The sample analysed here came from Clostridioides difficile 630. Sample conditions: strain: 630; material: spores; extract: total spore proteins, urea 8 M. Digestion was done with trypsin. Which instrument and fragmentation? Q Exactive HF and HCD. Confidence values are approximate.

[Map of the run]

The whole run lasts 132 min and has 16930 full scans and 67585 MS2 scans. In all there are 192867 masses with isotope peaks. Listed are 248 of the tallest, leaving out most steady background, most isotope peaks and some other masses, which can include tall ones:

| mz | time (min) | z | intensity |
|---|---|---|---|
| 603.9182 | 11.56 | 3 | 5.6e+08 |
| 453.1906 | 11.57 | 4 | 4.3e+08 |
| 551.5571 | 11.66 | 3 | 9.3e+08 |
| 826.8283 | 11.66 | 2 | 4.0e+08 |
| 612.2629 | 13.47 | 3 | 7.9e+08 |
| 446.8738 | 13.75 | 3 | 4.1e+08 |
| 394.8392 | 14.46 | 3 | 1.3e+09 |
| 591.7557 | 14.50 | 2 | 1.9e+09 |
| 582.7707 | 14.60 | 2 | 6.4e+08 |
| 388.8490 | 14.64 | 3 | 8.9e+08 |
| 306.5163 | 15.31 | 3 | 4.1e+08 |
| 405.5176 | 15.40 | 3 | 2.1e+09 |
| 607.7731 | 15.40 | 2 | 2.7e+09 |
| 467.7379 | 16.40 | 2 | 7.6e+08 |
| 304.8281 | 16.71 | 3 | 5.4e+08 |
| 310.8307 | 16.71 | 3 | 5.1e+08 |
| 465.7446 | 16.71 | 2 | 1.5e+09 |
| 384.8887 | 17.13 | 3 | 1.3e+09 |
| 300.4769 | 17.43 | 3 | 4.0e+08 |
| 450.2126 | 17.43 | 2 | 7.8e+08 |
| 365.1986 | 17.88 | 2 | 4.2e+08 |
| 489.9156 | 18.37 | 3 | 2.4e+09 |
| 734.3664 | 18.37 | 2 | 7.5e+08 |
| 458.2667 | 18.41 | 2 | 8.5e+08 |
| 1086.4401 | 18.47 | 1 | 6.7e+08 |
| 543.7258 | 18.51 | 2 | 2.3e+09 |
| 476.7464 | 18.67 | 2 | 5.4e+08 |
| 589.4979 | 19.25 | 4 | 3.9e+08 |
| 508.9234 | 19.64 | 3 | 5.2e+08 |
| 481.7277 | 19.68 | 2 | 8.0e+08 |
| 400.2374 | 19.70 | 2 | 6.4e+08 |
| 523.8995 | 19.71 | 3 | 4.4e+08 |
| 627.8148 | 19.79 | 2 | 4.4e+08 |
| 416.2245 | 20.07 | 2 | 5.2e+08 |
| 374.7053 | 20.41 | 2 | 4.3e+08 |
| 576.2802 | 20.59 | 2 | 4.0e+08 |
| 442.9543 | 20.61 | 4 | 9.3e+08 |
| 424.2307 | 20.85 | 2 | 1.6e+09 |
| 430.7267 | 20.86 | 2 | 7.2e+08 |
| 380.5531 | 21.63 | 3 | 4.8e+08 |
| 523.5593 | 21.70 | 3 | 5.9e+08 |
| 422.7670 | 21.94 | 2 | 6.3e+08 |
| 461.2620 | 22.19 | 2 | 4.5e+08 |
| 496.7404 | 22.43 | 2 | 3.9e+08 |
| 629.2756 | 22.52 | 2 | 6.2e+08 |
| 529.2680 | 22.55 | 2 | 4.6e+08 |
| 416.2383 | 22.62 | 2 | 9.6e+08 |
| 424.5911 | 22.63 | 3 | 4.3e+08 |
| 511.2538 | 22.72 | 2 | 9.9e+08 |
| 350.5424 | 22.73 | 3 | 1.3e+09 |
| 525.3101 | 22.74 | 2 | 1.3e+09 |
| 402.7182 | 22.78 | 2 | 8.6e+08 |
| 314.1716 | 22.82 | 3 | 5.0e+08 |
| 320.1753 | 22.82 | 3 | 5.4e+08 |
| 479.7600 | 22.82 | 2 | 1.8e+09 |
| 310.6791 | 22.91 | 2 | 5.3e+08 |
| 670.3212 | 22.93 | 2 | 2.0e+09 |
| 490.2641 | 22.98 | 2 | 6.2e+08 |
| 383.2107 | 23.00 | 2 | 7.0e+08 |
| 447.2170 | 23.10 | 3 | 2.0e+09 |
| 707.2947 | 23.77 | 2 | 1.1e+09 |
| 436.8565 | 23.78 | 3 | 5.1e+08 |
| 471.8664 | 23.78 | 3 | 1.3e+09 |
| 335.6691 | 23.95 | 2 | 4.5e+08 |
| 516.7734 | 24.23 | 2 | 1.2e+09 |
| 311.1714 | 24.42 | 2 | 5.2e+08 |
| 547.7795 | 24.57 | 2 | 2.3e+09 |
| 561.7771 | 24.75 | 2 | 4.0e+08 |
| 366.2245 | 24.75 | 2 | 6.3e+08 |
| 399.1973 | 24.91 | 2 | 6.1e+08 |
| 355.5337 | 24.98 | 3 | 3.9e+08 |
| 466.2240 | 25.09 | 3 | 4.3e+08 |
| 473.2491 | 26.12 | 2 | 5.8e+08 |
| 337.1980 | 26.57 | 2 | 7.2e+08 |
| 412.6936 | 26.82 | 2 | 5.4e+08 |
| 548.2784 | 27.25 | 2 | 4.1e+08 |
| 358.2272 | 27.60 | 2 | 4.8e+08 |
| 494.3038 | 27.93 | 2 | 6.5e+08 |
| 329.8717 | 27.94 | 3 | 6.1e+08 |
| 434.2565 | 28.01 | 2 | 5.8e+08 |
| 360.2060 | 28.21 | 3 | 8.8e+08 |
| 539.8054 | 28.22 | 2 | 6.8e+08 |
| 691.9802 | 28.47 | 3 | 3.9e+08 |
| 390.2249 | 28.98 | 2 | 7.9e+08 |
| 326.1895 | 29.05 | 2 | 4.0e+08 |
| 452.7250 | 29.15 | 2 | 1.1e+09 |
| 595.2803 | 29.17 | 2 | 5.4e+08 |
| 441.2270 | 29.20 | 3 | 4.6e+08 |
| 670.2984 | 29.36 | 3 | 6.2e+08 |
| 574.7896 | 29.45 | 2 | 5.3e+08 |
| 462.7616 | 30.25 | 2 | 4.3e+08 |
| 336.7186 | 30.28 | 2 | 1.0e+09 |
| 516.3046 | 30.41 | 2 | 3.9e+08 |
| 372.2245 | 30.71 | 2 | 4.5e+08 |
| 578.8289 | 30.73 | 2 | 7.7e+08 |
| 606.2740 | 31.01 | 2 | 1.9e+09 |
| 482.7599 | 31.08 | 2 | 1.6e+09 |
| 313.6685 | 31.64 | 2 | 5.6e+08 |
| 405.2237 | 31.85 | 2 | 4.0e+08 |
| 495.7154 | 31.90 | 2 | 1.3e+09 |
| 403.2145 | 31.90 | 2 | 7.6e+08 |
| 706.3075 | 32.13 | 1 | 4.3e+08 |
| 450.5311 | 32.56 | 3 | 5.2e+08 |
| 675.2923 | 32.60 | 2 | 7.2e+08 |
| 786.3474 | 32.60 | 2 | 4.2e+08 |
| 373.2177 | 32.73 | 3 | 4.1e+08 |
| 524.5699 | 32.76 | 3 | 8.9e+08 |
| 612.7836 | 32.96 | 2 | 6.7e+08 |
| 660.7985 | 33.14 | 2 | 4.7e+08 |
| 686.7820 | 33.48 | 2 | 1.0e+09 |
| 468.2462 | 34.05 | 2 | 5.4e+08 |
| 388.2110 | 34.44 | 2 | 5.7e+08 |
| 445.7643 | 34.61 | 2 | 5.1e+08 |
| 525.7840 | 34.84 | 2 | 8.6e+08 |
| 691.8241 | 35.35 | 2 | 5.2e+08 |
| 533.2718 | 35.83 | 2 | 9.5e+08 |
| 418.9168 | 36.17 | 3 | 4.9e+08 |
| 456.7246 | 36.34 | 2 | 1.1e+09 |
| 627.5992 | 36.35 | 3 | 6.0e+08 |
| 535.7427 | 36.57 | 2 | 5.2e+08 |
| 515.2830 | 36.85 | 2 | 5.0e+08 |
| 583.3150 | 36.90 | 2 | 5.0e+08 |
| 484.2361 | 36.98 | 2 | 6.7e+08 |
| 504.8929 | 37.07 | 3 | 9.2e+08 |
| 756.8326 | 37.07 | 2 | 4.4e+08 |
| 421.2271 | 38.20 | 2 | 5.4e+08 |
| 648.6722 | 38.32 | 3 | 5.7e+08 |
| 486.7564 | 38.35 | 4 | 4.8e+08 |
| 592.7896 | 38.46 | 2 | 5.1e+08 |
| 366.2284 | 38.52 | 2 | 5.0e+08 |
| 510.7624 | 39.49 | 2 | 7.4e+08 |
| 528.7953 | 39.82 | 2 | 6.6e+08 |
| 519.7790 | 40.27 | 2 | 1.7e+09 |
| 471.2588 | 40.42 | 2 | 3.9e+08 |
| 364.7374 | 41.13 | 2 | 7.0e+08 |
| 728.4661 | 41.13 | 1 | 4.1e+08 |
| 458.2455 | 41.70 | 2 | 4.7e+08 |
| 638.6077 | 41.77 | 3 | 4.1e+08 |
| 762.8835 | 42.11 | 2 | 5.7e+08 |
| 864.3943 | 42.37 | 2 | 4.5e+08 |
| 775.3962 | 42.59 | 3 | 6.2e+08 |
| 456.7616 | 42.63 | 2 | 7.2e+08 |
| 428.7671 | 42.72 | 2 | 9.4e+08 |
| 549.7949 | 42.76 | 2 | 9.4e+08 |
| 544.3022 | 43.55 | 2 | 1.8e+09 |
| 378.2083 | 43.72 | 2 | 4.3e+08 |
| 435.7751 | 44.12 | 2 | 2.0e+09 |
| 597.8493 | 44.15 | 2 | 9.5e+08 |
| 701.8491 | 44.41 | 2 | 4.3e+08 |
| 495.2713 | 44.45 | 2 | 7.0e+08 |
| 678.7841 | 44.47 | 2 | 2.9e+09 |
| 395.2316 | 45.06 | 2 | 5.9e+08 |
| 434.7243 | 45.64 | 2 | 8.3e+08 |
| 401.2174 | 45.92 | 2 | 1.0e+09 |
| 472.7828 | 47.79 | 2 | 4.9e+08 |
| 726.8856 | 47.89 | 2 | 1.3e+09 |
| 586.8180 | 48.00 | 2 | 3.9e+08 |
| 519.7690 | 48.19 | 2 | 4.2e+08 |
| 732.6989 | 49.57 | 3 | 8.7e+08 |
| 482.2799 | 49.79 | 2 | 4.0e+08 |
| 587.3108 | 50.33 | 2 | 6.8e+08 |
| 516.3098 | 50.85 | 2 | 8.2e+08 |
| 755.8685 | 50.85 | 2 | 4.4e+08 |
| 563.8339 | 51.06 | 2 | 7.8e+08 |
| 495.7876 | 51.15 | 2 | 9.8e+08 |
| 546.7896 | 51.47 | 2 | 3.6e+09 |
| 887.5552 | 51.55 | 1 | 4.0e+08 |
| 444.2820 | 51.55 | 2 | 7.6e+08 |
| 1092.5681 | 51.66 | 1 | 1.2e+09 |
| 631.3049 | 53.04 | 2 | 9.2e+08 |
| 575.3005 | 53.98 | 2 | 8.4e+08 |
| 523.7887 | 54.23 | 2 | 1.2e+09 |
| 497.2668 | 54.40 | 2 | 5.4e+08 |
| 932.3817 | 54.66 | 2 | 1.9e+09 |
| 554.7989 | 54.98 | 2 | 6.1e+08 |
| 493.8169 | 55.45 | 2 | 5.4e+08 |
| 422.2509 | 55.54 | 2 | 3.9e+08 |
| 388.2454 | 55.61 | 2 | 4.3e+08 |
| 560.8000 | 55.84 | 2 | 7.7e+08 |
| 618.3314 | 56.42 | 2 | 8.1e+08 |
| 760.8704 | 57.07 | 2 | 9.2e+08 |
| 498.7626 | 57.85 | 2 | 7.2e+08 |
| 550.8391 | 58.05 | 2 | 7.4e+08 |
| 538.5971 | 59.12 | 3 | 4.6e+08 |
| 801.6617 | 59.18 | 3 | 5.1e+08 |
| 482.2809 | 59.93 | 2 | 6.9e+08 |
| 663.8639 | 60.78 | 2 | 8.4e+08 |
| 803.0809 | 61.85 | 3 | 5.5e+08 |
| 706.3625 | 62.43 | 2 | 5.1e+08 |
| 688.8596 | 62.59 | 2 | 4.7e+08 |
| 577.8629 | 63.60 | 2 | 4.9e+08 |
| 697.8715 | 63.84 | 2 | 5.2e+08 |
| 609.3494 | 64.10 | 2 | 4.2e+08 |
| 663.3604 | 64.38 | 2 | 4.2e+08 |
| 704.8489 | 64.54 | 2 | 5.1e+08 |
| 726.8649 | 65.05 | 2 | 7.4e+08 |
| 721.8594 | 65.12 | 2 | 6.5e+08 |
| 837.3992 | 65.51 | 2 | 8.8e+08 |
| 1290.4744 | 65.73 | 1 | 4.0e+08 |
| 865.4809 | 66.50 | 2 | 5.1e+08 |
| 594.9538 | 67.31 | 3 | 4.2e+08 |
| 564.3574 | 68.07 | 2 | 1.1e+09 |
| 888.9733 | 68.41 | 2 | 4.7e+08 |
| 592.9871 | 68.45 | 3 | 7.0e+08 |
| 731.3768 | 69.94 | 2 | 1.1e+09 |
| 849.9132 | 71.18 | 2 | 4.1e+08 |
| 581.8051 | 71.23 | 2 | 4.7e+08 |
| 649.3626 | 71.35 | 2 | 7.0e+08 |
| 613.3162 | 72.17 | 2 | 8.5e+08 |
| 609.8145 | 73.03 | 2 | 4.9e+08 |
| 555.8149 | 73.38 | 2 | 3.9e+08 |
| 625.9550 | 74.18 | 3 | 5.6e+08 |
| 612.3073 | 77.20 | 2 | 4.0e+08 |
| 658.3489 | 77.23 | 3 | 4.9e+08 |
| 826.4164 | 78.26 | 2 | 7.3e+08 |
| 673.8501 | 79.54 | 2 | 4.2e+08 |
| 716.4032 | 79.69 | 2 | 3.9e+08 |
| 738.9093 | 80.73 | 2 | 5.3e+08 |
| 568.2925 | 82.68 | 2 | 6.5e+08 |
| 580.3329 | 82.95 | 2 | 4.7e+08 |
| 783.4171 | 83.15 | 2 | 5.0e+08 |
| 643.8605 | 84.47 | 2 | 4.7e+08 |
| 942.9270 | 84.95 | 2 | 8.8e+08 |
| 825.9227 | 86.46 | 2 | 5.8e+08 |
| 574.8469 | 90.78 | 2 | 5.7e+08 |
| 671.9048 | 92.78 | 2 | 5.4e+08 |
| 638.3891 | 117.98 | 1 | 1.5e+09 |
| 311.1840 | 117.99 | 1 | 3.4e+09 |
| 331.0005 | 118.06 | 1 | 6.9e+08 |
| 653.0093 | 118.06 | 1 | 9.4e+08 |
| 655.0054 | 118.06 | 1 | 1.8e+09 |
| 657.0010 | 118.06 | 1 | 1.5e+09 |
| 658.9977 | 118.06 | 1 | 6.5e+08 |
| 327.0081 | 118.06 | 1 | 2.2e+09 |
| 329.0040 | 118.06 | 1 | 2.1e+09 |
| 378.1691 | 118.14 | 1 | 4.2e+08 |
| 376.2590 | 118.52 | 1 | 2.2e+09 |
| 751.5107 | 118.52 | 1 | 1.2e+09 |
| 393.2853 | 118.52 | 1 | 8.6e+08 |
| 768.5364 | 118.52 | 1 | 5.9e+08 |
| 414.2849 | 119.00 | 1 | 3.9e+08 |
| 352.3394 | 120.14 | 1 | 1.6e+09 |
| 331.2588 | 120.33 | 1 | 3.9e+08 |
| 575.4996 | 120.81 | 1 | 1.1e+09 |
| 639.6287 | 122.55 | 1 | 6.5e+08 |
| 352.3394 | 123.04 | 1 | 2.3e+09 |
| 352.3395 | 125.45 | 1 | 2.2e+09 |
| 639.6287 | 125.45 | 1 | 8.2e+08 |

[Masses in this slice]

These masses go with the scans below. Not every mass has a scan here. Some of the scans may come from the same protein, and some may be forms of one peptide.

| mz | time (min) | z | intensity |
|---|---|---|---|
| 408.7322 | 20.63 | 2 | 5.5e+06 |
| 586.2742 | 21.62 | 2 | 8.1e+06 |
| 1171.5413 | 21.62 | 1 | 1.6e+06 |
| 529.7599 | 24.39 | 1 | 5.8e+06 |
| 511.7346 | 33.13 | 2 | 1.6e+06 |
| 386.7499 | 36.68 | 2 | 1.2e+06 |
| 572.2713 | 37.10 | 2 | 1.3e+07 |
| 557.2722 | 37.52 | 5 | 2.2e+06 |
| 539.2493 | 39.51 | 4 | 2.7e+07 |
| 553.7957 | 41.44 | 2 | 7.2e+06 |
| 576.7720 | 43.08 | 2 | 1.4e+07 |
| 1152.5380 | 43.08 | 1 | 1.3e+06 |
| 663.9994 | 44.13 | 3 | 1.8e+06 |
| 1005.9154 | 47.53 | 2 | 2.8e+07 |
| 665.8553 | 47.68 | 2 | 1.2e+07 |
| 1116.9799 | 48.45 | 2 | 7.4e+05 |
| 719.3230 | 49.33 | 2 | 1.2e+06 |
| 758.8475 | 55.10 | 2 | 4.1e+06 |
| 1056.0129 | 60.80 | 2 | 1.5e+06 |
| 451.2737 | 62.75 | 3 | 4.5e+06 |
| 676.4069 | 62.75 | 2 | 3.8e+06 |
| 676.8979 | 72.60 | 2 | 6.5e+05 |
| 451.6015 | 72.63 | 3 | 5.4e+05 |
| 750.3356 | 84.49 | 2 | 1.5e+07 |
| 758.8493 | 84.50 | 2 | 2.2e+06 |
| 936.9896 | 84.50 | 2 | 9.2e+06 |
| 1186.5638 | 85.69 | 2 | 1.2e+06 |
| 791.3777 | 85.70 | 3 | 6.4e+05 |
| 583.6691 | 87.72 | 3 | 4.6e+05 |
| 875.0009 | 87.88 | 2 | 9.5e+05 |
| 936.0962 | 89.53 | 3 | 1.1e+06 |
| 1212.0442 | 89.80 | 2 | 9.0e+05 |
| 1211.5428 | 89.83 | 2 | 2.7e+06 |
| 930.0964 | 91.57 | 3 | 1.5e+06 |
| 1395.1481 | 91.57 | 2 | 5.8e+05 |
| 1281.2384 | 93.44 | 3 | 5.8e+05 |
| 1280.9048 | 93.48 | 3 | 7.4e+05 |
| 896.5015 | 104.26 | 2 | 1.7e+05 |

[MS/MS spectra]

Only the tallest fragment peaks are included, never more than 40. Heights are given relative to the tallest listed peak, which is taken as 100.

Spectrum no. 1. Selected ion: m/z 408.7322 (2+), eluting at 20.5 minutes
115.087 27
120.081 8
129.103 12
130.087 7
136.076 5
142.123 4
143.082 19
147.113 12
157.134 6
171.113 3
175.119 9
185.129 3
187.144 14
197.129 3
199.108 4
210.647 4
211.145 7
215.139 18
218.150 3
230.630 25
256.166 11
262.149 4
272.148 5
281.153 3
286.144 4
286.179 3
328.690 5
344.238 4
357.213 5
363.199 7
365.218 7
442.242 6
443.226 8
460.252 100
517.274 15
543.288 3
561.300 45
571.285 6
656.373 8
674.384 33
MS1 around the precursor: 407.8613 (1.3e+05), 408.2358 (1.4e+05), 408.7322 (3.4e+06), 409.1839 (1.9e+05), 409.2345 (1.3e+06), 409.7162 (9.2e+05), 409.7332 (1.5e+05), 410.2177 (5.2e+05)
Peaks accounted for:
175.119	y1
262.149	y2
561.300	y5
281.153	y5 2+
674.384	y6
143.082	b2
256.166	b3
543.288	y5-H2O
272.148	y5-H2O 2+
656.373	y6-H2O
328.690	y6-H2O 2+
115.087	a2
Best match: AALELGSR
Match confidence: unlikely
Next best: none in contention
Source protein: UPF0758 protein CD630_11440 (CD630_11440, Q18B06), if the peptide is right

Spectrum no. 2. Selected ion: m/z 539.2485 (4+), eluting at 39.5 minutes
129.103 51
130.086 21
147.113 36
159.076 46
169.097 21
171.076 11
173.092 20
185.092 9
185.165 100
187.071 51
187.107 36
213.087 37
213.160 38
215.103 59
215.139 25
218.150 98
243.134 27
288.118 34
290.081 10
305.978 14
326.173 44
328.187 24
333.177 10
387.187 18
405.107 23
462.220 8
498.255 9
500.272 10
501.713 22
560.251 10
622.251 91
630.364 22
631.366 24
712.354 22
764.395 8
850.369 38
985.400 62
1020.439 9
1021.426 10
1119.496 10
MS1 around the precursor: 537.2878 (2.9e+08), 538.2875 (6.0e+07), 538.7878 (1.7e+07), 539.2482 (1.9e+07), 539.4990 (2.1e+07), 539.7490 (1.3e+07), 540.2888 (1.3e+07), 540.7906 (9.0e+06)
Peaks accounted for: none made
Best match: not identified

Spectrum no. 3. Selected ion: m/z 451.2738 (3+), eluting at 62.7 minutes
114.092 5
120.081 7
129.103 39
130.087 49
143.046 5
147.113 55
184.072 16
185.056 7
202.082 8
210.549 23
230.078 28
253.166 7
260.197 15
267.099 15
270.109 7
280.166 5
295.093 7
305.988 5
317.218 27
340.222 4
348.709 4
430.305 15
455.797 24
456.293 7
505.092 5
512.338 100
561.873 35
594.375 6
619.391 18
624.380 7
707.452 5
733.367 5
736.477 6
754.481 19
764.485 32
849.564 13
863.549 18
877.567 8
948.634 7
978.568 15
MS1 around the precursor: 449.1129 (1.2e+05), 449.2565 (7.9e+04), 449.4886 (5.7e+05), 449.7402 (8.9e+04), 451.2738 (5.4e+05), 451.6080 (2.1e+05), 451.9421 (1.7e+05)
Peaks accounted for:
147.113	y1
260.197	y2
317.218	y3
430.305	y4
754.481	y7
455.797	y8 2+
512.338	y9 2+
561.873	y10 2+
619.391	y11 2+
230.078	b2
129.103	y1-H2O
130.087	y1-NH3
202.082	a2
Best match: NDVIRPNILGIK
Match confidence: confident
Next best: none in contention
Source protein: Ethanolamine carboxysome structural protein (eutL, Q187M5)

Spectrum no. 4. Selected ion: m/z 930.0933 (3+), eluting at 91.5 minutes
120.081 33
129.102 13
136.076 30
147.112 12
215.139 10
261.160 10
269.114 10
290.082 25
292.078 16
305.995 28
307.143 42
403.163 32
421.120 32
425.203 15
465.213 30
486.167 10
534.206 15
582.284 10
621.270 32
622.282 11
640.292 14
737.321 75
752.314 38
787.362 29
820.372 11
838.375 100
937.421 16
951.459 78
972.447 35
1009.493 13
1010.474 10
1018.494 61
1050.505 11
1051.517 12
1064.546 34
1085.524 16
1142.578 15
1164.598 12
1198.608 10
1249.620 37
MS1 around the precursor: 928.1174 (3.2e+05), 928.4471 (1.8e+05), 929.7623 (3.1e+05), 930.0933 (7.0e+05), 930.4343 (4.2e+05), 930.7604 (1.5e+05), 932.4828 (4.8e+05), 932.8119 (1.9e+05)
Peaks accounted for:
147.112	y1
307.143	y2
465.213	y4
737.321	y7
838.375	y8
951.459	y9
1064.546	y10
1249.620	y13
1018.494	y20 2+
292.078	b2
421.120	b3
534.206	b4
752.314	b6
129.102	y1-H2O
820.372	y8-H2O
1009.493	y20-H2O 2+
215.139	LT internal
261.160	LF internal
290.082	C(cam)E internal
403.163	C(cam)EL internal
425.203	PPTE internal
640.292	PPTETN internal
120.081	imm. F
Best match: MC(cam)ELFAPPTETNFGGALLTGSQSAC(cam)K via the M+1 peak
Match confidence: likely
Next best: MC(cam)ELFAPPTETN(deam)FGGALLTGSQSAC(cam)K (unlikely)
Source protein: Ethanolamine carboxysome structural protein (eutL, Q187M5)

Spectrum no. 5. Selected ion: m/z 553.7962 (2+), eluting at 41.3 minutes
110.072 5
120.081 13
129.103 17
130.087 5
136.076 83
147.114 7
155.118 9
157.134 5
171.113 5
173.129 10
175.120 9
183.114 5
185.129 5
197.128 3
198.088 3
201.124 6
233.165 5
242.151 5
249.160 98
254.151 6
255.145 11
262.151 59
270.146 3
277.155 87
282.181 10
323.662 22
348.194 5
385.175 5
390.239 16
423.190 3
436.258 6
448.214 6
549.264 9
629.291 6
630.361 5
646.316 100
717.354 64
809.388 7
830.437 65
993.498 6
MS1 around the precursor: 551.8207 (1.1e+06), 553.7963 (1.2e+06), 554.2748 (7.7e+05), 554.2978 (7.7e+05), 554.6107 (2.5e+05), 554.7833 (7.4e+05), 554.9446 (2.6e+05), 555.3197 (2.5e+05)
Peaks accounted for:
175.120	y1
262.151	y2
448.214	y4
549.264	y5
646.316	y6
323.662	y6 2+
717.354	y7
830.437	y8
993.498	y9
277.155	b2
390.239	b3
629.291	y6-NH3
249.160	a2
157.134	IA-CO internal
185.129	IA internal
270.146	APT internal
282.181	IAP internal
348.194	YIA internal
385.175	PTAD internal
136.076	imm. Y
Best match: LYIAPTADSR
Match confidence: confident
Next best: none in contention
Source protein: Nitrilase (Carbon-nitrogen hydrolase) (CD630_28420, Q183S8)

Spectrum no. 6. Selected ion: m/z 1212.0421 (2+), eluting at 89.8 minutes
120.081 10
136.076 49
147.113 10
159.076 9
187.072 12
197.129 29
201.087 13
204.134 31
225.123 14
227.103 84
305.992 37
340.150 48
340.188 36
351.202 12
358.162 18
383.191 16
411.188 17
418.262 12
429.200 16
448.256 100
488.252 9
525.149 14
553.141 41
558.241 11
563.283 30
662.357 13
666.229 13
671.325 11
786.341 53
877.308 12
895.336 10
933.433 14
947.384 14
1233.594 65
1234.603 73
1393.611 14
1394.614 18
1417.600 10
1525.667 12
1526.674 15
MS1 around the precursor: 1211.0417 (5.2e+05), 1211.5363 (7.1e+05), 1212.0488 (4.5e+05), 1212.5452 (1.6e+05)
Peaks accounted for:
147.113	y1
204.134	y2
351.202	y3
448.256	y4
563.283	y5
662.357	y6
1233.594	y12
1393.611	y13
358.162	b3
429.200	b4
558.241	b5
225.123	b2-H2O
340.150	b3-H2O
411.188	b4-H2O
340.188	PEI internal
120.081	imm. F
1234.603	y12 13C
1394.614	y13 13C
Best match: ELDAEPEIMC(cam)PGGSC(cam)IVDPFGK via the M+2 peak
Match confidence: confident
Next best: none in contention
Source protein: Nitrilase (Carbon-nitrogen hydrolase) (CD630_28420, Q183S8)

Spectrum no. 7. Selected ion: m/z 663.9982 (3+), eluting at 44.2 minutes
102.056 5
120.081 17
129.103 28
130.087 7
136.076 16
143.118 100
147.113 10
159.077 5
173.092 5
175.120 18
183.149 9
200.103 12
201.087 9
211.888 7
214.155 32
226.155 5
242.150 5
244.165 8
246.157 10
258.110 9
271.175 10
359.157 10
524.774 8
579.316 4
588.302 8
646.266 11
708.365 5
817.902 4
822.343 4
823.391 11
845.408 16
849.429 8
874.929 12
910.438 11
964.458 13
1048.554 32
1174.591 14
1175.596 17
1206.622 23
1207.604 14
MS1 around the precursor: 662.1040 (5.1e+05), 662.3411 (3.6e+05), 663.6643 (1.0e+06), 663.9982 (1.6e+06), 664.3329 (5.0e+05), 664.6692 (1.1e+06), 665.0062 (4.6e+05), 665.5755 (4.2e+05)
Peaks accounted for: none made
Best match: unknown

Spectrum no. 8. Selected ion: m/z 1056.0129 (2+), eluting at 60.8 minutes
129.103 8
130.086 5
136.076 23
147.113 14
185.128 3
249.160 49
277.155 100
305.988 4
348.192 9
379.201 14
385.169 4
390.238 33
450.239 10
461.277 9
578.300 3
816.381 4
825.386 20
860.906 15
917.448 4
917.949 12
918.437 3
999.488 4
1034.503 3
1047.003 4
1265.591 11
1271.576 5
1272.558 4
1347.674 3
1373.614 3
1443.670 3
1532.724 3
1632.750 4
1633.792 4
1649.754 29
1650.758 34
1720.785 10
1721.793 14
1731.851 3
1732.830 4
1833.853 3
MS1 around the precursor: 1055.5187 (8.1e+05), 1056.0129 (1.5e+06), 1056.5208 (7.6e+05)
Peaks accounted for:
147.113	y1
379.201	y3
450.239	y4
578.300	y5
1265.591	y10
1649.754	y14
825.386	y14 2+
1720.785	y15
860.906	y15 2+
1833.853	y16
917.448	y16 2+
277.155	b2
390.238	b3
461.277	b4
1532.724	b13
1731.851	b15
129.103	y1-H2O
130.086	y1-NH3
1632.750	y14-NH3
816.381	y14-H2O 2+
249.160	a2
1047.003	parent-NH3 2+
185.128	IA internal
348.192	YIA internal
385.169	PTAD internal
136.076	imm. Y
917.949	y16 2+ 13C
1650.758	y14 13C
1721.793	y15 13C
Best match: LYIAPTADSREEWQATMK via the M+1 peak
Match confidence: probable
Next best: none in contention
Source protein: Nitrilase (Carbon-nitrogen hydrolase) (CD630_28420, Q183S8)

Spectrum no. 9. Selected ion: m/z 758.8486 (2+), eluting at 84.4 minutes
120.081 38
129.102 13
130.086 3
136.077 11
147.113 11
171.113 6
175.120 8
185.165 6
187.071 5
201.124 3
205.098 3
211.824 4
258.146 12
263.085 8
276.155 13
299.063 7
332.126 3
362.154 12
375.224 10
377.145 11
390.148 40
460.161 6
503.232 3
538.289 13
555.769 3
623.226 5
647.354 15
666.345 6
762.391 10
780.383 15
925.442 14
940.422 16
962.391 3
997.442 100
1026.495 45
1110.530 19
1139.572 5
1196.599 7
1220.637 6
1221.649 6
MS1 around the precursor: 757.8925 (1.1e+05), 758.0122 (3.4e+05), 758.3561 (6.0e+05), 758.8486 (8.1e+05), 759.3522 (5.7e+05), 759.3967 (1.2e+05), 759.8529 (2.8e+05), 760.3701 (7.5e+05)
Peaks accounted for:
147.113	y1
276.155	y2
375.224	y3
538.289	y4
666.345	y5
780.383	y6
940.422	y7
997.442	y8
1110.530	y9
555.769	y9 2+
129.102	y1-H2O
130.086	y1-NH3
258.146	y2-H2O
962.391	b8-NH3
171.113	IG internal
460.161	GC(cam)NQ internal
120.081	imm. F
136.077	imm. Y
Best match: C(cam)FVIGC(cam)NQYVEK
Match confidence: confident
Next best: none in contention
Source protein: Nitrilase (Carbon-nitrogen hydrolase) (CD630_28420, Q183S8)

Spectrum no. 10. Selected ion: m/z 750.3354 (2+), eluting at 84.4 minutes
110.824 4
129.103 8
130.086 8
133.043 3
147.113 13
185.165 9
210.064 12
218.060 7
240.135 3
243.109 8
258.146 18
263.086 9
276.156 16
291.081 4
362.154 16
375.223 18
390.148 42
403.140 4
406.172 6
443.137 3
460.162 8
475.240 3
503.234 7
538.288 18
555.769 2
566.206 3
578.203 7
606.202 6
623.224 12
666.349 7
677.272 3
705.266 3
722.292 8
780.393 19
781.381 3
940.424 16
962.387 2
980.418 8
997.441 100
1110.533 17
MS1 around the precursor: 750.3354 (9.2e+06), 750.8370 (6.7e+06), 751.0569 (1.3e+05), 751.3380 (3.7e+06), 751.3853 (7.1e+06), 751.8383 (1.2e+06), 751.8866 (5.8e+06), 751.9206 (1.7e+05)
Against scan 9, the neutral mass is about 17.03 Da lighter. Recurring here: that scan's y3, y4, y5, y6, y7, y8, y9 and y9 2+.
Peaks accounted for:
147.113	y1
276.156	y2
375.223	y3
538.288	y4
666.349	y5
780.393	y6
940.424	y7
997.441	y8
1110.533	y9
555.769	y9 2+
291.081	b2
390.148	b3
503.234	b4
962.387	b8
129.103	y1-H2O
130.086	y1-NH3
258.146	y2-H2O
980.418	y8-NH3
263.086	a2
362.154	a3
475.240	a4
218.060	GC(cam) internal
243.109	NQ internal
403.140	C(cam)NQ internal
406.172	NQY internal
460.162	GC(cam)NQ internal
566.206	C(cam)NQY internal
133.043	imm. C(cam)
Best match: C(pyrocam)FVIGC(cam)NQYVEK
Match confidence: likely
Next best: none in contention
Source protein: Nitrilase (Carbon-nitrogen hydrolase) (CD630_28420, Q183S8), if the peptide is right

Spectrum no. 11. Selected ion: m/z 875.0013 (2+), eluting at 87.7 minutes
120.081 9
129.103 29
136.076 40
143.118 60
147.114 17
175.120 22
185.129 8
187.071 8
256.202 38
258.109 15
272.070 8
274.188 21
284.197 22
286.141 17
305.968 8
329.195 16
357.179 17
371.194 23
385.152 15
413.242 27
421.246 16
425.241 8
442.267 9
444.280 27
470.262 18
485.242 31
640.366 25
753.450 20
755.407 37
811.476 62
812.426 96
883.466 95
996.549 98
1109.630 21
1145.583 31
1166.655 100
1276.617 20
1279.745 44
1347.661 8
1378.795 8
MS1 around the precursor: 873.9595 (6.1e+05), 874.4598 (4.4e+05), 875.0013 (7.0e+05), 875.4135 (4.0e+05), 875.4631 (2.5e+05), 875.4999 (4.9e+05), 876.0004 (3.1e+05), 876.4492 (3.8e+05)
Peaks accounted for:
175.120	y1
274.188	y2
755.407	y7
812.426	y8
883.466	y9
996.549	y10
1109.630	y11
1166.655	y12
1279.745	y13
1378.795	y14
185.129	b2
371.194	b4
470.262	b5
640.366	b7
753.450	b8
442.267	a5
187.071	GE internal
258.109	AGE internal
284.197	LGI internal
286.141	GEV internal
357.179	AGEV internal
Best match: LAGEVLGIIAGPSPAEVR
Match confidence: confident
Next best: none in contention
Source protein: Ethanolamine carboxysome structural protein (eutL, Q187M5)

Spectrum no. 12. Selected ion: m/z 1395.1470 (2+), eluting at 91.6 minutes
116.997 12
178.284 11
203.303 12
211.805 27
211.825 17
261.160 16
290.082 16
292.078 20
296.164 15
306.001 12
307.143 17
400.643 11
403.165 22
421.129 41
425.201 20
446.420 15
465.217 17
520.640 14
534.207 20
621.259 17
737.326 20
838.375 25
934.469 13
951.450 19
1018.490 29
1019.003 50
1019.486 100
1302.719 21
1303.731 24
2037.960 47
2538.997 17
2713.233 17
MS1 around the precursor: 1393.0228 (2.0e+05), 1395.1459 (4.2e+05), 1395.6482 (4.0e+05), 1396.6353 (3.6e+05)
Peaks accounted for:
307.143	y2
465.217	y4
737.326	y7
838.375	y8
951.450	y9
1018.490	y20 2+
292.078	b2
421.129	b3
534.207	b4
403.165	C(cam)EL internal
425.201	PPTE internal
Best match: MC(cam)ELFAPPTETNFGGALLTGSQSAC(cam)K via the M+2 peak
Match confidence: probable
Next best: none in contention
Source protein: Ethanolamine carboxysome structural protein (eutL, Q187M5)

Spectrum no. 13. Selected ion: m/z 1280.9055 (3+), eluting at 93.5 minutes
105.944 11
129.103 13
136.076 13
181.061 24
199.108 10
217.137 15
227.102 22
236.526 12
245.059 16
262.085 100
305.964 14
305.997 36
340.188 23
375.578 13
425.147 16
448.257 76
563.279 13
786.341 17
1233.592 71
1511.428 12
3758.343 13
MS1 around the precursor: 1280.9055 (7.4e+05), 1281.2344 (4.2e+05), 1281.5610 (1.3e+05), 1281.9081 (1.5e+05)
Peaks accounted for:
448.257	y4
563.279	y5
1233.592	y12
262.085	b2
425.147	b3
129.103	y1-H2O
245.059	b2-NH3
199.108	PT internal
227.102	EP internal
340.188	PEI internal
136.076	imm. Y
Best match: NM(ox)YPTDLNYYKELDAEPEIMC(cam)PGGSC(cam)IVDPFGK via the M+1 peak
Match confidence: possible
Next best: none in contention
Source protein: Nitrilase (Carbon-nitrogen hydrolase) (CD630_28420, Q183S8), if the peptide is right

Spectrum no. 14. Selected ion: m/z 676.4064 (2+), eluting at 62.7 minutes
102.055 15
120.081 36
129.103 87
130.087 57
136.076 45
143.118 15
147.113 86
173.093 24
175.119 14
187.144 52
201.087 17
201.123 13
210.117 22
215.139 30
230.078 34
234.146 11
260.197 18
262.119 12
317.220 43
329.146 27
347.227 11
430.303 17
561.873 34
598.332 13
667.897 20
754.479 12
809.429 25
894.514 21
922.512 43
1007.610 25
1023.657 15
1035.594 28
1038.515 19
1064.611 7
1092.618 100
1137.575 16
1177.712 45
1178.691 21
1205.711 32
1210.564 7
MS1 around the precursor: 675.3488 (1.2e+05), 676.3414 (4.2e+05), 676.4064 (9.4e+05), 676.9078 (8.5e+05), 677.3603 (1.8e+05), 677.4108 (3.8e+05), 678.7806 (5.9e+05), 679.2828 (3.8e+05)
The same neutral mass as scan 3, in a different charge state and at about the same time. Recurring here: that scan's b2, y1, y2, y3, y4, y7 and y10 2+.
Peaks accounted for:
147.113	y1
260.197	y2
317.220	y3
430.303	y4
754.479	y7
561.873	y10 2+
230.078	b2
329.146	b3
598.332	b5
809.429	b7
922.512	b8
1035.594	b9
1092.618	b10
1205.711	b11
129.103	y1-H2O
130.087	y1-NH3
894.514	a8
1177.712	a11
667.897	parent-NH3 2+
Best match: NDVIRPNILGIK
Match confidence: confident
Next best: none in contention
Source protein: Ethanolamine carboxysome structural protein (eutL, Q187M5)

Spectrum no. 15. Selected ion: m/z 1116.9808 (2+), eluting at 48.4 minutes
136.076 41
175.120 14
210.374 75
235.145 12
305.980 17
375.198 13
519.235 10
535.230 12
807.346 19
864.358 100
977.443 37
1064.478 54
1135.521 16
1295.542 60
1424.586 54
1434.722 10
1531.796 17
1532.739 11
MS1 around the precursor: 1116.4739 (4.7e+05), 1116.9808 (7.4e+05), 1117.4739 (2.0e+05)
Peaks accounted for:
175.120	y1
375.198	y3
535.230	y4
807.346	y7
864.358	y8
977.443	y9
1064.478	y10
1135.521	y11
1295.542	y12
1424.586	y13
235.145	a2
136.076	imm. Y
Best match: VYTGC(cam)NIEC(cam)ASLGGTNC(cam)AER via the M+1 peak
Match confidence: confident
Next best: none in contention
Source protein: Cytidine deaminase (cdd, Q182C5)

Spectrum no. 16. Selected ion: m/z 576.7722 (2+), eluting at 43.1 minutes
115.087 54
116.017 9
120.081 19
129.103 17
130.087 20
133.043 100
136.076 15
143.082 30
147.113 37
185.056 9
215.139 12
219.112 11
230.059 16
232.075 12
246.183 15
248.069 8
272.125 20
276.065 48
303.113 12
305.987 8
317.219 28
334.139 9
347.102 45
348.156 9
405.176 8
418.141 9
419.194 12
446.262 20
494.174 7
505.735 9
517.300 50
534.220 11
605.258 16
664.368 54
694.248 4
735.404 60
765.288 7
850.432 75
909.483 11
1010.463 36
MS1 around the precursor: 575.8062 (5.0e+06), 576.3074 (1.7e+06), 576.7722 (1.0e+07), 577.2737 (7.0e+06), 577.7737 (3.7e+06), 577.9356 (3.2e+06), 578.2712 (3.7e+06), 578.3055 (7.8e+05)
Peaks accounted for:
147.113	y1
246.183	y2
317.219	y3
446.262	y4
517.300	y5
664.368	y6
735.404	y7
850.432	y8
1010.463	y9
505.735	y9 2+
143.082	b2
303.113	b3
418.141	b4
129.103	y1-H2O
130.087	y1-NH3
115.087	a2
219.112	AF internal
232.075	AC(cam) internal
248.069	C(cam)D-CO internal
272.125	AEA internal
276.065	C(cam)D internal
334.139	DAF internal
347.102	AC(cam)D internal
348.156	FAE internal
405.176	DAFA internal
419.194	AFAE internal
494.174	C(cam)DAF internal
120.081	imm. F
133.043	imm. C(cam)
Best match: AAC(cam)DAFAEAVK
Match confidence: confident
Next best: none in contention
Source protein: Ethanolamine carboxysome structural protein (eutL, Q187M5)

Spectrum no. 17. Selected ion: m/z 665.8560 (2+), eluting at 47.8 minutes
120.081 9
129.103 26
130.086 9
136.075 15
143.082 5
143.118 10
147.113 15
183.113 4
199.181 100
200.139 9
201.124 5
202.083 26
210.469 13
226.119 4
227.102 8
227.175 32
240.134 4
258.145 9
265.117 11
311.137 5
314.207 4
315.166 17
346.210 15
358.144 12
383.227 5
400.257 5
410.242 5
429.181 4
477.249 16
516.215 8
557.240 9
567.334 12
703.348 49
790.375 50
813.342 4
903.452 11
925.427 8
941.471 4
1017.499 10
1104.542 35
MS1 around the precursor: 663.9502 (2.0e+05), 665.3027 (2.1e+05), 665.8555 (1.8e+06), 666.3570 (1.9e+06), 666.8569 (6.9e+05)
Peaks accounted for:
147.113	y1
346.210	y3
477.249	y4
703.348	y6
790.375	y7
903.452	y8
1017.499	y9
1104.542	y10
227.175	b2
314.207	b3
129.103	y1-H2O
130.086	y1-NH3
258.145	y2-NH3
410.242	b4-H2O
199.181	a2
183.113	IS-H2O internal
201.124	IS internal
202.083	SN internal
227.102	PE internal
315.166	ISN internal
358.144	PEM internal
429.181	PEMA internal
557.240	PEMAQ internal
Best match: IISNISPEMAQK
Match confidence: confident
Next best: none in contention
Source protein: Ethanolamine carboxysome structural protein (eutL, Q187M5)

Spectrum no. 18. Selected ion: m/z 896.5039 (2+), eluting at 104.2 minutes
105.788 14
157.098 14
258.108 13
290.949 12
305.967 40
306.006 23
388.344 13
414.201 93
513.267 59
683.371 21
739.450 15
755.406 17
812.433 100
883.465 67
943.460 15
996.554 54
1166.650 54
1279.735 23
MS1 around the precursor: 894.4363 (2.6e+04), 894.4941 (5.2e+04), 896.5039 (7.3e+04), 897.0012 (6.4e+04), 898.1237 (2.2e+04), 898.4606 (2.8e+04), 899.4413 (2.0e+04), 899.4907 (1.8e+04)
Compared with scan 11, this peptide measures about 43.01 Da heavier. Recurring here: that scan's y7, y8, y9, y10, y12 and y13. Moved by the same mass: that scan's b4 to 414.201, b5 to 513.267, b7 to 683.371.
Peaks accounted for:
755.406	y7
812.433	y8
883.465	y9
996.554	y10
1166.650	y12
1279.735	y13
157.098	b1
414.201	b4
513.267	b5
683.371	b7
258.108	AGE internal
Best match: (carb)-LAGEVLGIIAGPSPAEVR
Match confidence: probable
Next best: none in contention
Source protein: Ethanolamine carboxysome structural protein (eutL, Q187M5)

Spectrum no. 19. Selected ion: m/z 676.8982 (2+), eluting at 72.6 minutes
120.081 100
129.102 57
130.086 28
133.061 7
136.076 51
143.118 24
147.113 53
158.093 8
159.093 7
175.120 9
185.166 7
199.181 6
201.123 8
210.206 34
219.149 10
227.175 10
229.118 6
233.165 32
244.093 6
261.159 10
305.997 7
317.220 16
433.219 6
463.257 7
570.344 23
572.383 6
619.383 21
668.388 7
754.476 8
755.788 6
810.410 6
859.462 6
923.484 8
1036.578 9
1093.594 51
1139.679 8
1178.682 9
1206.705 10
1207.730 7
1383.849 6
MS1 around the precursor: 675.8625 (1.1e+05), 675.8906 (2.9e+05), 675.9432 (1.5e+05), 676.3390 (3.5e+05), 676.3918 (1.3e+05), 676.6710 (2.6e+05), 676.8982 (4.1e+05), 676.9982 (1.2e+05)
Against scan 3, this peptide measures about 0.98 Da heavier. Recurring here: scan 3's y1, y3, y7 and y11 2+.
Peaks accounted for:
147.113	y1
317.220	y3
754.476	y7
619.383	y11 2+
810.410	b7
923.484	b8
1036.578	b9
1093.594	b10
1206.705	b11
129.102	y1-H2O
130.086	y1-NH3
1178.682	a11
668.388	parent-NH3 2+
Best match: N(deam)DVIRPNILGIK
Match confidence: confident
Next best: none in contention
Source protein: Ethanolamine carboxysome structural protein (eutL, Q187M5)

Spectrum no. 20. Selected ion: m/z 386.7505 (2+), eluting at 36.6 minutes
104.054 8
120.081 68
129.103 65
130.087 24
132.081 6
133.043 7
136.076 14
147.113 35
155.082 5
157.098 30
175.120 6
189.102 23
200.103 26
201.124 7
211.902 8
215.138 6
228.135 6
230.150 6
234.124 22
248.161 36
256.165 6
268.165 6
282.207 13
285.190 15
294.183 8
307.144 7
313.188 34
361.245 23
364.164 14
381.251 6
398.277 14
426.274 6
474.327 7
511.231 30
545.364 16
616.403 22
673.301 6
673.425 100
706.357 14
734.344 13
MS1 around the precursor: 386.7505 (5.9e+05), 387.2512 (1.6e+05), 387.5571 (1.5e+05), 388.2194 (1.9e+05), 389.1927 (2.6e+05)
Peaks accounted for:
147.113	y1
248.161	y2
361.245	y3
474.327	y4
545.364	y5
616.403	y6
673.425	y7
157.098	b2
228.135	b3
130.087	y1-NH3
230.150	y2-H2O
129.103	a2
200.103	GAA internal
215.138	LT internal
256.165	AAL internal
313.188	GAAL internal
Best match: VGAALLTK
Match confidence: confident
Next best: none in contention
Source protein: Cytidine deaminase (cdd, Q182C5)

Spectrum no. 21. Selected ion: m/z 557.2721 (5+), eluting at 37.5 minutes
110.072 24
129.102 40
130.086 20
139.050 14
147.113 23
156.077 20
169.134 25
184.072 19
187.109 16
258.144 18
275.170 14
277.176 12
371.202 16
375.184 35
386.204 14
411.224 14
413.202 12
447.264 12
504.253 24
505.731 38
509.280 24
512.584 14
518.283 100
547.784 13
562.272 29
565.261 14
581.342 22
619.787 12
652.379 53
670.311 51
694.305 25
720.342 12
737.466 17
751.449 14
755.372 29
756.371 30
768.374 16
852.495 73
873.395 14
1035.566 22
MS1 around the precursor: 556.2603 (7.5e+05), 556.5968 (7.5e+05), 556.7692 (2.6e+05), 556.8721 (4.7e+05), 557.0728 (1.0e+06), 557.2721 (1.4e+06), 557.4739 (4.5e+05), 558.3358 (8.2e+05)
Peaks accounted for: none made
Best match: none found

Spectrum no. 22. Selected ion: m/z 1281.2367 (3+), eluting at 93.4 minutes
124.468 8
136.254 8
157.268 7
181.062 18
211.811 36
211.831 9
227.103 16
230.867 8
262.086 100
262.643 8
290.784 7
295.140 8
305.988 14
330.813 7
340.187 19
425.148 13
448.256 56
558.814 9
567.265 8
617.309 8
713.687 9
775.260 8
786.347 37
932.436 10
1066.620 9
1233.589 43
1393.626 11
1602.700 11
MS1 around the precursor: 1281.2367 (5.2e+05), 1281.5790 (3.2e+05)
Peaks accounted for:
448.256	y4
1233.589	y12
617.309	y12 2+
1393.626	y13
932.436	y17 2+
262.086	b2
425.148	b3
227.103	EP internal
340.187	PEI internal
Best match: NM(ox)YPTDLNYYKELDAEPEIMC(cam)PGGSC(cam)IVDPFGK via the M+2 peak
Match confidence: possible
Next best: none in contention
Source protein: Nitrilase (Carbon-nitrogen hydrolase) (CD630_28420, Q183S8), if the peptide is right

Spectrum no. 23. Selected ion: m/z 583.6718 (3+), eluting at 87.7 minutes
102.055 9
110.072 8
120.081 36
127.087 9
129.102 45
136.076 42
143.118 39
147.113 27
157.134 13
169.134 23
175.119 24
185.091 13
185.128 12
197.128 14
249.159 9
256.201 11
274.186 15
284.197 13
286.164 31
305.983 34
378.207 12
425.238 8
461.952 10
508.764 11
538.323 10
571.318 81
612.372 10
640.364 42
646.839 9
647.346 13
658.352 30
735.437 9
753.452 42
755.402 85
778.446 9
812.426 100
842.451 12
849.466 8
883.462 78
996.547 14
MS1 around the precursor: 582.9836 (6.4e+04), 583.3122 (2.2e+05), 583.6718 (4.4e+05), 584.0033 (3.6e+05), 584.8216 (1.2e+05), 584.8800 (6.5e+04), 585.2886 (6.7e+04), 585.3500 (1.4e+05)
Same neutral mass as scan 11, at another charge and at about the same time. Recurring here: scan 11's b7, b8, y1, y2, y7, y8, y9 and y10.
Peaks accounted for:
175.119	y1
274.186	y2
571.318	y5
286.164	y5 2+
658.352	y6
755.402	y7
378.207	y7 2+
812.426	y8
883.462	y9
996.547	y10
185.128	b2
640.364	b7
753.452	b8
735.437	b8-H2O
157.134	a2
612.372	a7
185.091	PS internal
284.197	LGI internal
102.055	imm. E
Best match: LAGEVLGIIAGPSPAEVR
Match confidence: probable
Next best: none in contention
Source protein: Ethanolamine carboxysome structural protein (eutL, Q187M5)

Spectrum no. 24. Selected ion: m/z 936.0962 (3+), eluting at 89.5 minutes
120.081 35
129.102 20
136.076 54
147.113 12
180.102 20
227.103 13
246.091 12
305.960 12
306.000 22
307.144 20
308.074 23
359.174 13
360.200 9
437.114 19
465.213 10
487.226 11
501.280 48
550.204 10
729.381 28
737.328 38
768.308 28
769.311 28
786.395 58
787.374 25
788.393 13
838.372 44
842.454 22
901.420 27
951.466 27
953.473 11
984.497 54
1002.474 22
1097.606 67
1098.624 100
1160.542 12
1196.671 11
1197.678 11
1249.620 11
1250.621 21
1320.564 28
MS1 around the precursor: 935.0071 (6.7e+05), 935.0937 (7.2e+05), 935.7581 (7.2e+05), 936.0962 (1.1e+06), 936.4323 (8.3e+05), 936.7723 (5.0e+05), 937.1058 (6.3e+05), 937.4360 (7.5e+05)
Peaks accounted for:
501.280	y4
729.381	y6
786.395	y7
901.420	y8
1002.474	y9
1160.542	y11
1320.564	y12
246.091	b2
359.174	b3
787.374	b8
Best match: NMITGAAQMDGAILVC(cam)SATDGPMPQTR
Match confidence: likely
Next best: M(ox)C(cam)ELFAPPTETNFGGALLTGSQSAC(cam)K via the M+3 peak (unlikely); M(ox)C(cam)ELFAPPTETN(deam)FGGALLTGSQSAC(cam)K via the M+2 peak (unlikely)
Source protein: Elongation factor Tu (tuf1, Q18CE4), if the peptide is right

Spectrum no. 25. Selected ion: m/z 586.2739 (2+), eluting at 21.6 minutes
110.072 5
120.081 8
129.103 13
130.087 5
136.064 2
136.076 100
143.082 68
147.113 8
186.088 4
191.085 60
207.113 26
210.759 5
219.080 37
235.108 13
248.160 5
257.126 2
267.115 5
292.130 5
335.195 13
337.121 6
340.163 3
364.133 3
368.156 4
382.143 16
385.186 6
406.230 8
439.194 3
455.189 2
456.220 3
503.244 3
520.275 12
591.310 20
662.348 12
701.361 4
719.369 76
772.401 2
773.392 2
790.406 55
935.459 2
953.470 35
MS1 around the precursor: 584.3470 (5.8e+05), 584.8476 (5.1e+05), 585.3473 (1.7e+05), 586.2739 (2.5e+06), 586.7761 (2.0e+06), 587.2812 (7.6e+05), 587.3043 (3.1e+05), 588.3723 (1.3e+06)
Peaks accounted for:
147.113	y1
248.160	y2
335.195	y3
406.230	y4
520.275	y5
591.310	y6
662.348	y7
719.369	y8
790.406	y9
953.470	y10
219.080	b2
382.143	b3
129.103	y1-H2O
130.087	y1-NH3
503.244	y5-NH3
701.361	y8-H2O
772.401	y9-H2O
935.459	y10-H2O
364.133	b3-H2O
191.085	a2
143.082	AA internal
186.088	AN internal
207.113	YA-CO internal
235.108	YA internal
257.126	AAN internal
292.130	YAG internal
136.076	imm. Y
Best match: SMYAGAANASTK
Match confidence: confident
Next best: none in contention
Source protein: Ethanolamine carboxysome structural protein (eutL, Q187M5)

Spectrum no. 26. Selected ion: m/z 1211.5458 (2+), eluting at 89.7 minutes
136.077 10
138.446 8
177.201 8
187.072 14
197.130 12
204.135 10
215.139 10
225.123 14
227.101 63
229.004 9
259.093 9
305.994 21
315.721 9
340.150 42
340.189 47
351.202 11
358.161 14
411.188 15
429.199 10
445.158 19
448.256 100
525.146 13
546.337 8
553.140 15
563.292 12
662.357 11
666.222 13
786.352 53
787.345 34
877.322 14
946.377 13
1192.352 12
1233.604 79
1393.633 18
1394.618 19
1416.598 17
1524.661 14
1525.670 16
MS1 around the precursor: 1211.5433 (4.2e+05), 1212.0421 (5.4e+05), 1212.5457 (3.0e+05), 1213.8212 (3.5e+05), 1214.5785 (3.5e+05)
Peaks accounted for:
204.135	y2
351.202	y3
448.256	y4
563.292	y5
662.357	y6
1233.604	y12
1393.633	y13
1524.661	y14
358.161	b3
429.199	b4
225.123	b2-H2O
340.150	b3-H2O
411.188	b4-H2O
215.139	a2
187.072	DA internal
227.101	EP internal
340.189	PEI internal
1525.670	y14 13C
Best match: ELDAEPEIMC(cam)PGGSC(cam)IVDPFGK via the M+1 peak
Match confidence: probable
Next best: none in contention
Source protein: Nitrilase (Carbon-nitrogen hydrolase) (CD630_28420, Q183S8)

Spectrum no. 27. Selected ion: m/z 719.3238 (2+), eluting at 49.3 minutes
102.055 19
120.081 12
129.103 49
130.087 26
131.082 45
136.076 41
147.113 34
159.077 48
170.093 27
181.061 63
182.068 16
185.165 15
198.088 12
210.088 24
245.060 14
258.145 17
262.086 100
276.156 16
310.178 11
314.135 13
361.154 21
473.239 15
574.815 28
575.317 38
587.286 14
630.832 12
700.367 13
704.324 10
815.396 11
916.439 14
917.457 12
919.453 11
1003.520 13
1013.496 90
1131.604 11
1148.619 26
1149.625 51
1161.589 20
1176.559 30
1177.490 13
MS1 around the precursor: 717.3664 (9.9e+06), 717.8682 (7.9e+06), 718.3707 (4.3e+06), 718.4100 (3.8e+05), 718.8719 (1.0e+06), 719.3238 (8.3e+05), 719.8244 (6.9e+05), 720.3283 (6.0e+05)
Peaks accounted for:
147.113	y1
310.178	y2
473.239	y3
587.286	y4
700.367	y5
815.396	y6
916.439	y7
1013.496	y8
1176.559	y9
262.086	b2
129.103	y1-H2O
130.087	y1-NH3
198.088	b2-CH4SO
245.060	b2-NH3
361.154	b3-CH4SO
314.135	PTD internal
704.324	PTDLNY internal
136.076	imm. Y
Best match: NM(ox)YPTDLNYYK
Match confidence: confident
Next best: none in contention
Source protein: Nitrilase (Carbon-nitrogen hydrolase) (CD630_28420, Q183S8)

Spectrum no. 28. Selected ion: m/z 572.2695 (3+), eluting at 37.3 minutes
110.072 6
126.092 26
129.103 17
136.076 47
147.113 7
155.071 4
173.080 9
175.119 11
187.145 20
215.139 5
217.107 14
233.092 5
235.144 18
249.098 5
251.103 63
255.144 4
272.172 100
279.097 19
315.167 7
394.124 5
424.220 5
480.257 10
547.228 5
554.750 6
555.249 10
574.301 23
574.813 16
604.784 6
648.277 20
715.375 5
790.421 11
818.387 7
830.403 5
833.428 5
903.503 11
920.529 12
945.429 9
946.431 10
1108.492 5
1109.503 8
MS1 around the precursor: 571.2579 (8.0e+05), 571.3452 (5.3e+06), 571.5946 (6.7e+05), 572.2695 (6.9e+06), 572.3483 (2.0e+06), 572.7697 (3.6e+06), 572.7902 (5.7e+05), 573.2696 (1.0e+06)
Peaks accounted for: none made
Best match: no confident match

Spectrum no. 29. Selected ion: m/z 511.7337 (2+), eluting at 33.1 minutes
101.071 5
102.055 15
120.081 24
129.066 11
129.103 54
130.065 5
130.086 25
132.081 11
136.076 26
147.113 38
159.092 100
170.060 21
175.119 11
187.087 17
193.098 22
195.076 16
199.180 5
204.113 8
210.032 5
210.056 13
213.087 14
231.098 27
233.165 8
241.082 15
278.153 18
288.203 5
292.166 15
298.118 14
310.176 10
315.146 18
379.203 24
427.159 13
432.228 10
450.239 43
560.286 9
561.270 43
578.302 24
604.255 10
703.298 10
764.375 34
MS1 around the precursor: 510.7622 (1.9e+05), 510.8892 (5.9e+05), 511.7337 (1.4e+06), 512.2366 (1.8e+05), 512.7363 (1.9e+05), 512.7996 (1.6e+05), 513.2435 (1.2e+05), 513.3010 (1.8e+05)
Peaks accounted for:
147.113	y1
278.153	y2
379.203	y3
450.239	y4
578.302	y5
764.375	y6
129.103	y1-H2O
130.086	y1-NH3
432.228	y4-H2O
560.286	y5-H2O
561.270	y5-NH3
241.082	b2-H2O
427.159	b3-H2O
102.055	a1
231.098	a2
315.146	WQ internal
101.071	imm. Q
159.092	imm. W
Best match: EEWQATMK
Match confidence: confident
Next best: none in contention
Source protein: Nitrilase (Carbon-nitrogen hydrolase) (CD630_28420, Q183S8)

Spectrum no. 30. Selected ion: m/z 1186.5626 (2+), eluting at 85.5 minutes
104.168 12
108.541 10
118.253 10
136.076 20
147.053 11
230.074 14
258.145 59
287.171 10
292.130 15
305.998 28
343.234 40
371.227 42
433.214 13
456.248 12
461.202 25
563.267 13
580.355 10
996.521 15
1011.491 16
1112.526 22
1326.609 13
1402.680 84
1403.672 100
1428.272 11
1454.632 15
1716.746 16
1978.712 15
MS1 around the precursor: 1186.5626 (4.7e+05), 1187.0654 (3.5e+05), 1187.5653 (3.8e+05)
Peaks accounted for:
563.267	y5
1011.491	y9
1112.526	y10
1716.746	y15
258.145	b3
371.227	b4
343.234	a4
136.076	imm. Y
Best match: SLGLITADC(cam)DDVTYTALDEATK
Match confidence: probable
Next best: none in contention
Source protein: Ethanolamine carboxysome structural protein (eutL, Q187M5)

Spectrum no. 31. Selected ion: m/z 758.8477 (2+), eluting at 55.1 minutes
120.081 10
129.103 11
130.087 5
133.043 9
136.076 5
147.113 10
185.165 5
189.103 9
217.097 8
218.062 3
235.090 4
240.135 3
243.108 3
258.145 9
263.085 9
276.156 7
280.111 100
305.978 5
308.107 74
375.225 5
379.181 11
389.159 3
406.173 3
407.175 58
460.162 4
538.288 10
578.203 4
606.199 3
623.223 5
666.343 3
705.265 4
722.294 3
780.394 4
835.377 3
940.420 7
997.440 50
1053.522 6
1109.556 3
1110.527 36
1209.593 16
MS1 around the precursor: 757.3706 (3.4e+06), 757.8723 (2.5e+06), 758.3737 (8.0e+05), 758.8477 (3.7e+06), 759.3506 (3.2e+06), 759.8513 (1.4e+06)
The same precursor as scan 9, but 29 min earlier. Recurring here: that scan's y2, y3, y4, y5, y6, y7, y8 and y9.
Peaks accounted for:
147.113	y1
276.156	y2
375.225	y3
538.288	y4
666.343	y5
780.394	y6
940.420	y7
997.440	y8
1110.527	y9
1209.593	y10
308.107	b2
407.175	b3
129.103	y1-H2O
130.087	y1-NH3
258.145	y2-H2O
133.043	a1
280.111	a2
379.181	a3
243.108	NQ internal
406.173	NQY internal
460.162	GC(cam)NQ internal
120.081	imm. F
136.076	imm. Y
Best match: C(cam)FVIGC(cam)NQYVEK
Match confidence: confident
Next best: none in contention
Source protein: Nitrilase (Carbon-nitrogen hydrolase) (CD630_28420, Q183S8)

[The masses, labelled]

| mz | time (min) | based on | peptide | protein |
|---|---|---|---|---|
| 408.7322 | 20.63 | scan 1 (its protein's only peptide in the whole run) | AALELGSR (only a guess) | CD630_11440, if the peptide is right (rests on one peptide) |
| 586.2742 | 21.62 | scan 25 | SMYAGAANASTK | eutL |
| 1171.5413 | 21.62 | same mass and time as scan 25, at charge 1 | SMYAGAANASTK | eutL |
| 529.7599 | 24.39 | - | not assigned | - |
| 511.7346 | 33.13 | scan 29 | EEWQATMK | Nitrilase (Carbon-nitrogen hydrolase) (Q183S8) |
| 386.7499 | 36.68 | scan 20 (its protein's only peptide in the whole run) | VGAALLTK | cdd (rests on one peptide) |
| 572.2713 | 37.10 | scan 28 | not assigned | - |
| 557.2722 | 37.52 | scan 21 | not assigned | - |
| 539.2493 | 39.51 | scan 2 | not assigned | - |
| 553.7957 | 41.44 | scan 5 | LYIAPTADSR | Nitrilase (Carbon-nitrogen hydrolase) (Q183S8) |
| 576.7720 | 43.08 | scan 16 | AAC(cam)DAFAEAVK | eutL |
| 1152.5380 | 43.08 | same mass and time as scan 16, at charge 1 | AAC(cam)DAFAEAVK | eutL |
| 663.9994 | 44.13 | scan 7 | not assigned | - |
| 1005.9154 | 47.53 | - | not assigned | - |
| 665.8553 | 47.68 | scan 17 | IISNISPEMAQK | eutL |
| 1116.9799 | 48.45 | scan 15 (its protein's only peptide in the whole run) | VYTGC(cam)NIEC(cam)ASLGGTNC(cam)AER via the M+1 peak | cdd (rests on one peptide) |
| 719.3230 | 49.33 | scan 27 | NM(ox)YPTDLNYYK | Nitrilase (Carbon-nitrogen hydrolase) (Q183S8) |
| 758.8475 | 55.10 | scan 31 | C(cam)FVIGC(cam)NQYVEK | Nitrilase (Carbon-nitrogen hydrolase) (Q183S8) |
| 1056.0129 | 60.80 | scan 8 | LYIAPTADSREEWQATMK via the M+1 peak | Nitrilase (Carbon-nitrogen hydrolase) (Q183S8) |
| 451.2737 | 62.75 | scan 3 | NDVIRPNILGIK | eutL |
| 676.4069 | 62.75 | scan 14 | NDVIRPNILGIK | eutL |
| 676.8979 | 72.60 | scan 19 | N(deam)DVIRPNILGIK | eutL |
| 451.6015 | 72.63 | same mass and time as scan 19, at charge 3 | N(deam)DVIRPNILGIK | eutL |
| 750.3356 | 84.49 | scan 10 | C(pyrocam)FVIGC(cam)NQYVEK (uncertain) | Nitrilase (Carbon-nitrogen hydrolase) (Q183S8), if the peptide is right |
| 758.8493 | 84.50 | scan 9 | C(cam)FVIGC(cam)NQYVEK | Nitrilase (Carbon-nitrogen hydrolase) (Q183S8) |
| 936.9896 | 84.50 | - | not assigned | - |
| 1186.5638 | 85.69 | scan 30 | SLGLITADC(cam)DDVTYTALDEATK | eutL |
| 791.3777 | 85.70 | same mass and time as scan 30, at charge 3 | SLGLITADC(cam)DDVTYTALDEATK | eutL |
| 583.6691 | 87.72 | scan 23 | LAGEVLGIIAGPSPAEVR | eutL |
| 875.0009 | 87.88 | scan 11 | LAGEVLGIIAGPSPAEVR | eutL |
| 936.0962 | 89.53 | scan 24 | NMITGAAQMDGAILVC(cam)SATDGPMPQTR (uncertain) | tuf1, if the peptide is right |
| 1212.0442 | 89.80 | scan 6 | ELDAEPEIMC(cam)PGGSC(cam)IVDPFGK via the M+2 peak | Nitrilase (Carbon-nitrogen hydrolase) (Q183S8) |
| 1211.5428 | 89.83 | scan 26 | ELDAEPEIMC(cam)PGGSC(cam)IVDPFGK via the M+1 peak | Nitrilase (Carbon-nitrogen hydrolase) (Q183S8) |
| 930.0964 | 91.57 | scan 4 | MC(cam)ELFAPPTETNFGGALLTGSQSAC(cam)K via the M+1 peak (uncertain) | eutL |
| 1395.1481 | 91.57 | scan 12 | MC(cam)ELFAPPTETNFGGALLTGSQSAC(cam)K via the M+2 peak | eutL |
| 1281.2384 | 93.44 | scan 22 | NM(ox)YPTDLNYYKELDAEPEIMC(cam)PGGSC(cam)IVDPFGK via the M+2 peak (uncertain) | Nitrilase (Carbon-nitrogen hydrolase) (Q183S8), if the peptide is right |
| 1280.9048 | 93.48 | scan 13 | NM(ox)YPTDLNYYKELDAEPEIMC(cam)PGGSC(cam)IVDPFGK via the M+1 peak (uncertain) | Nitrilase (Carbon-nitrogen hydrolase) (Q183S8), if the peptide is right |
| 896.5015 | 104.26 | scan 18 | (carb)-LAGEVLGIIAGPSPAEVR | eutL |

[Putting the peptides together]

- Scans 3, 4, 11, 12, 14, 16, 17, 18, 19, 23, 25 and 30: 7 peptides of Ethanolamine carboxysome structural protein (eutL, Q187M5). These scans cover residues 3-26, 35-56, 67-96 and 172-208 of its 217 residues.
- Scans 5, 6, 8, 9, 26, 27, 29 and 31: 6 peptides of Nitrilase (Carbon-nitrogen hydrolase) (CD630_28420, Q183S8). These scans cover residues 192-209 and 217-261 of its 308 residues. Scans 10, 13 and 22 may belong here too.
- Scans 15 and 20: 2 peptides of Cytidine deaminase (cdd, Q182C5). These scans cover residues 26-33 and 37-56 of its 133 residues.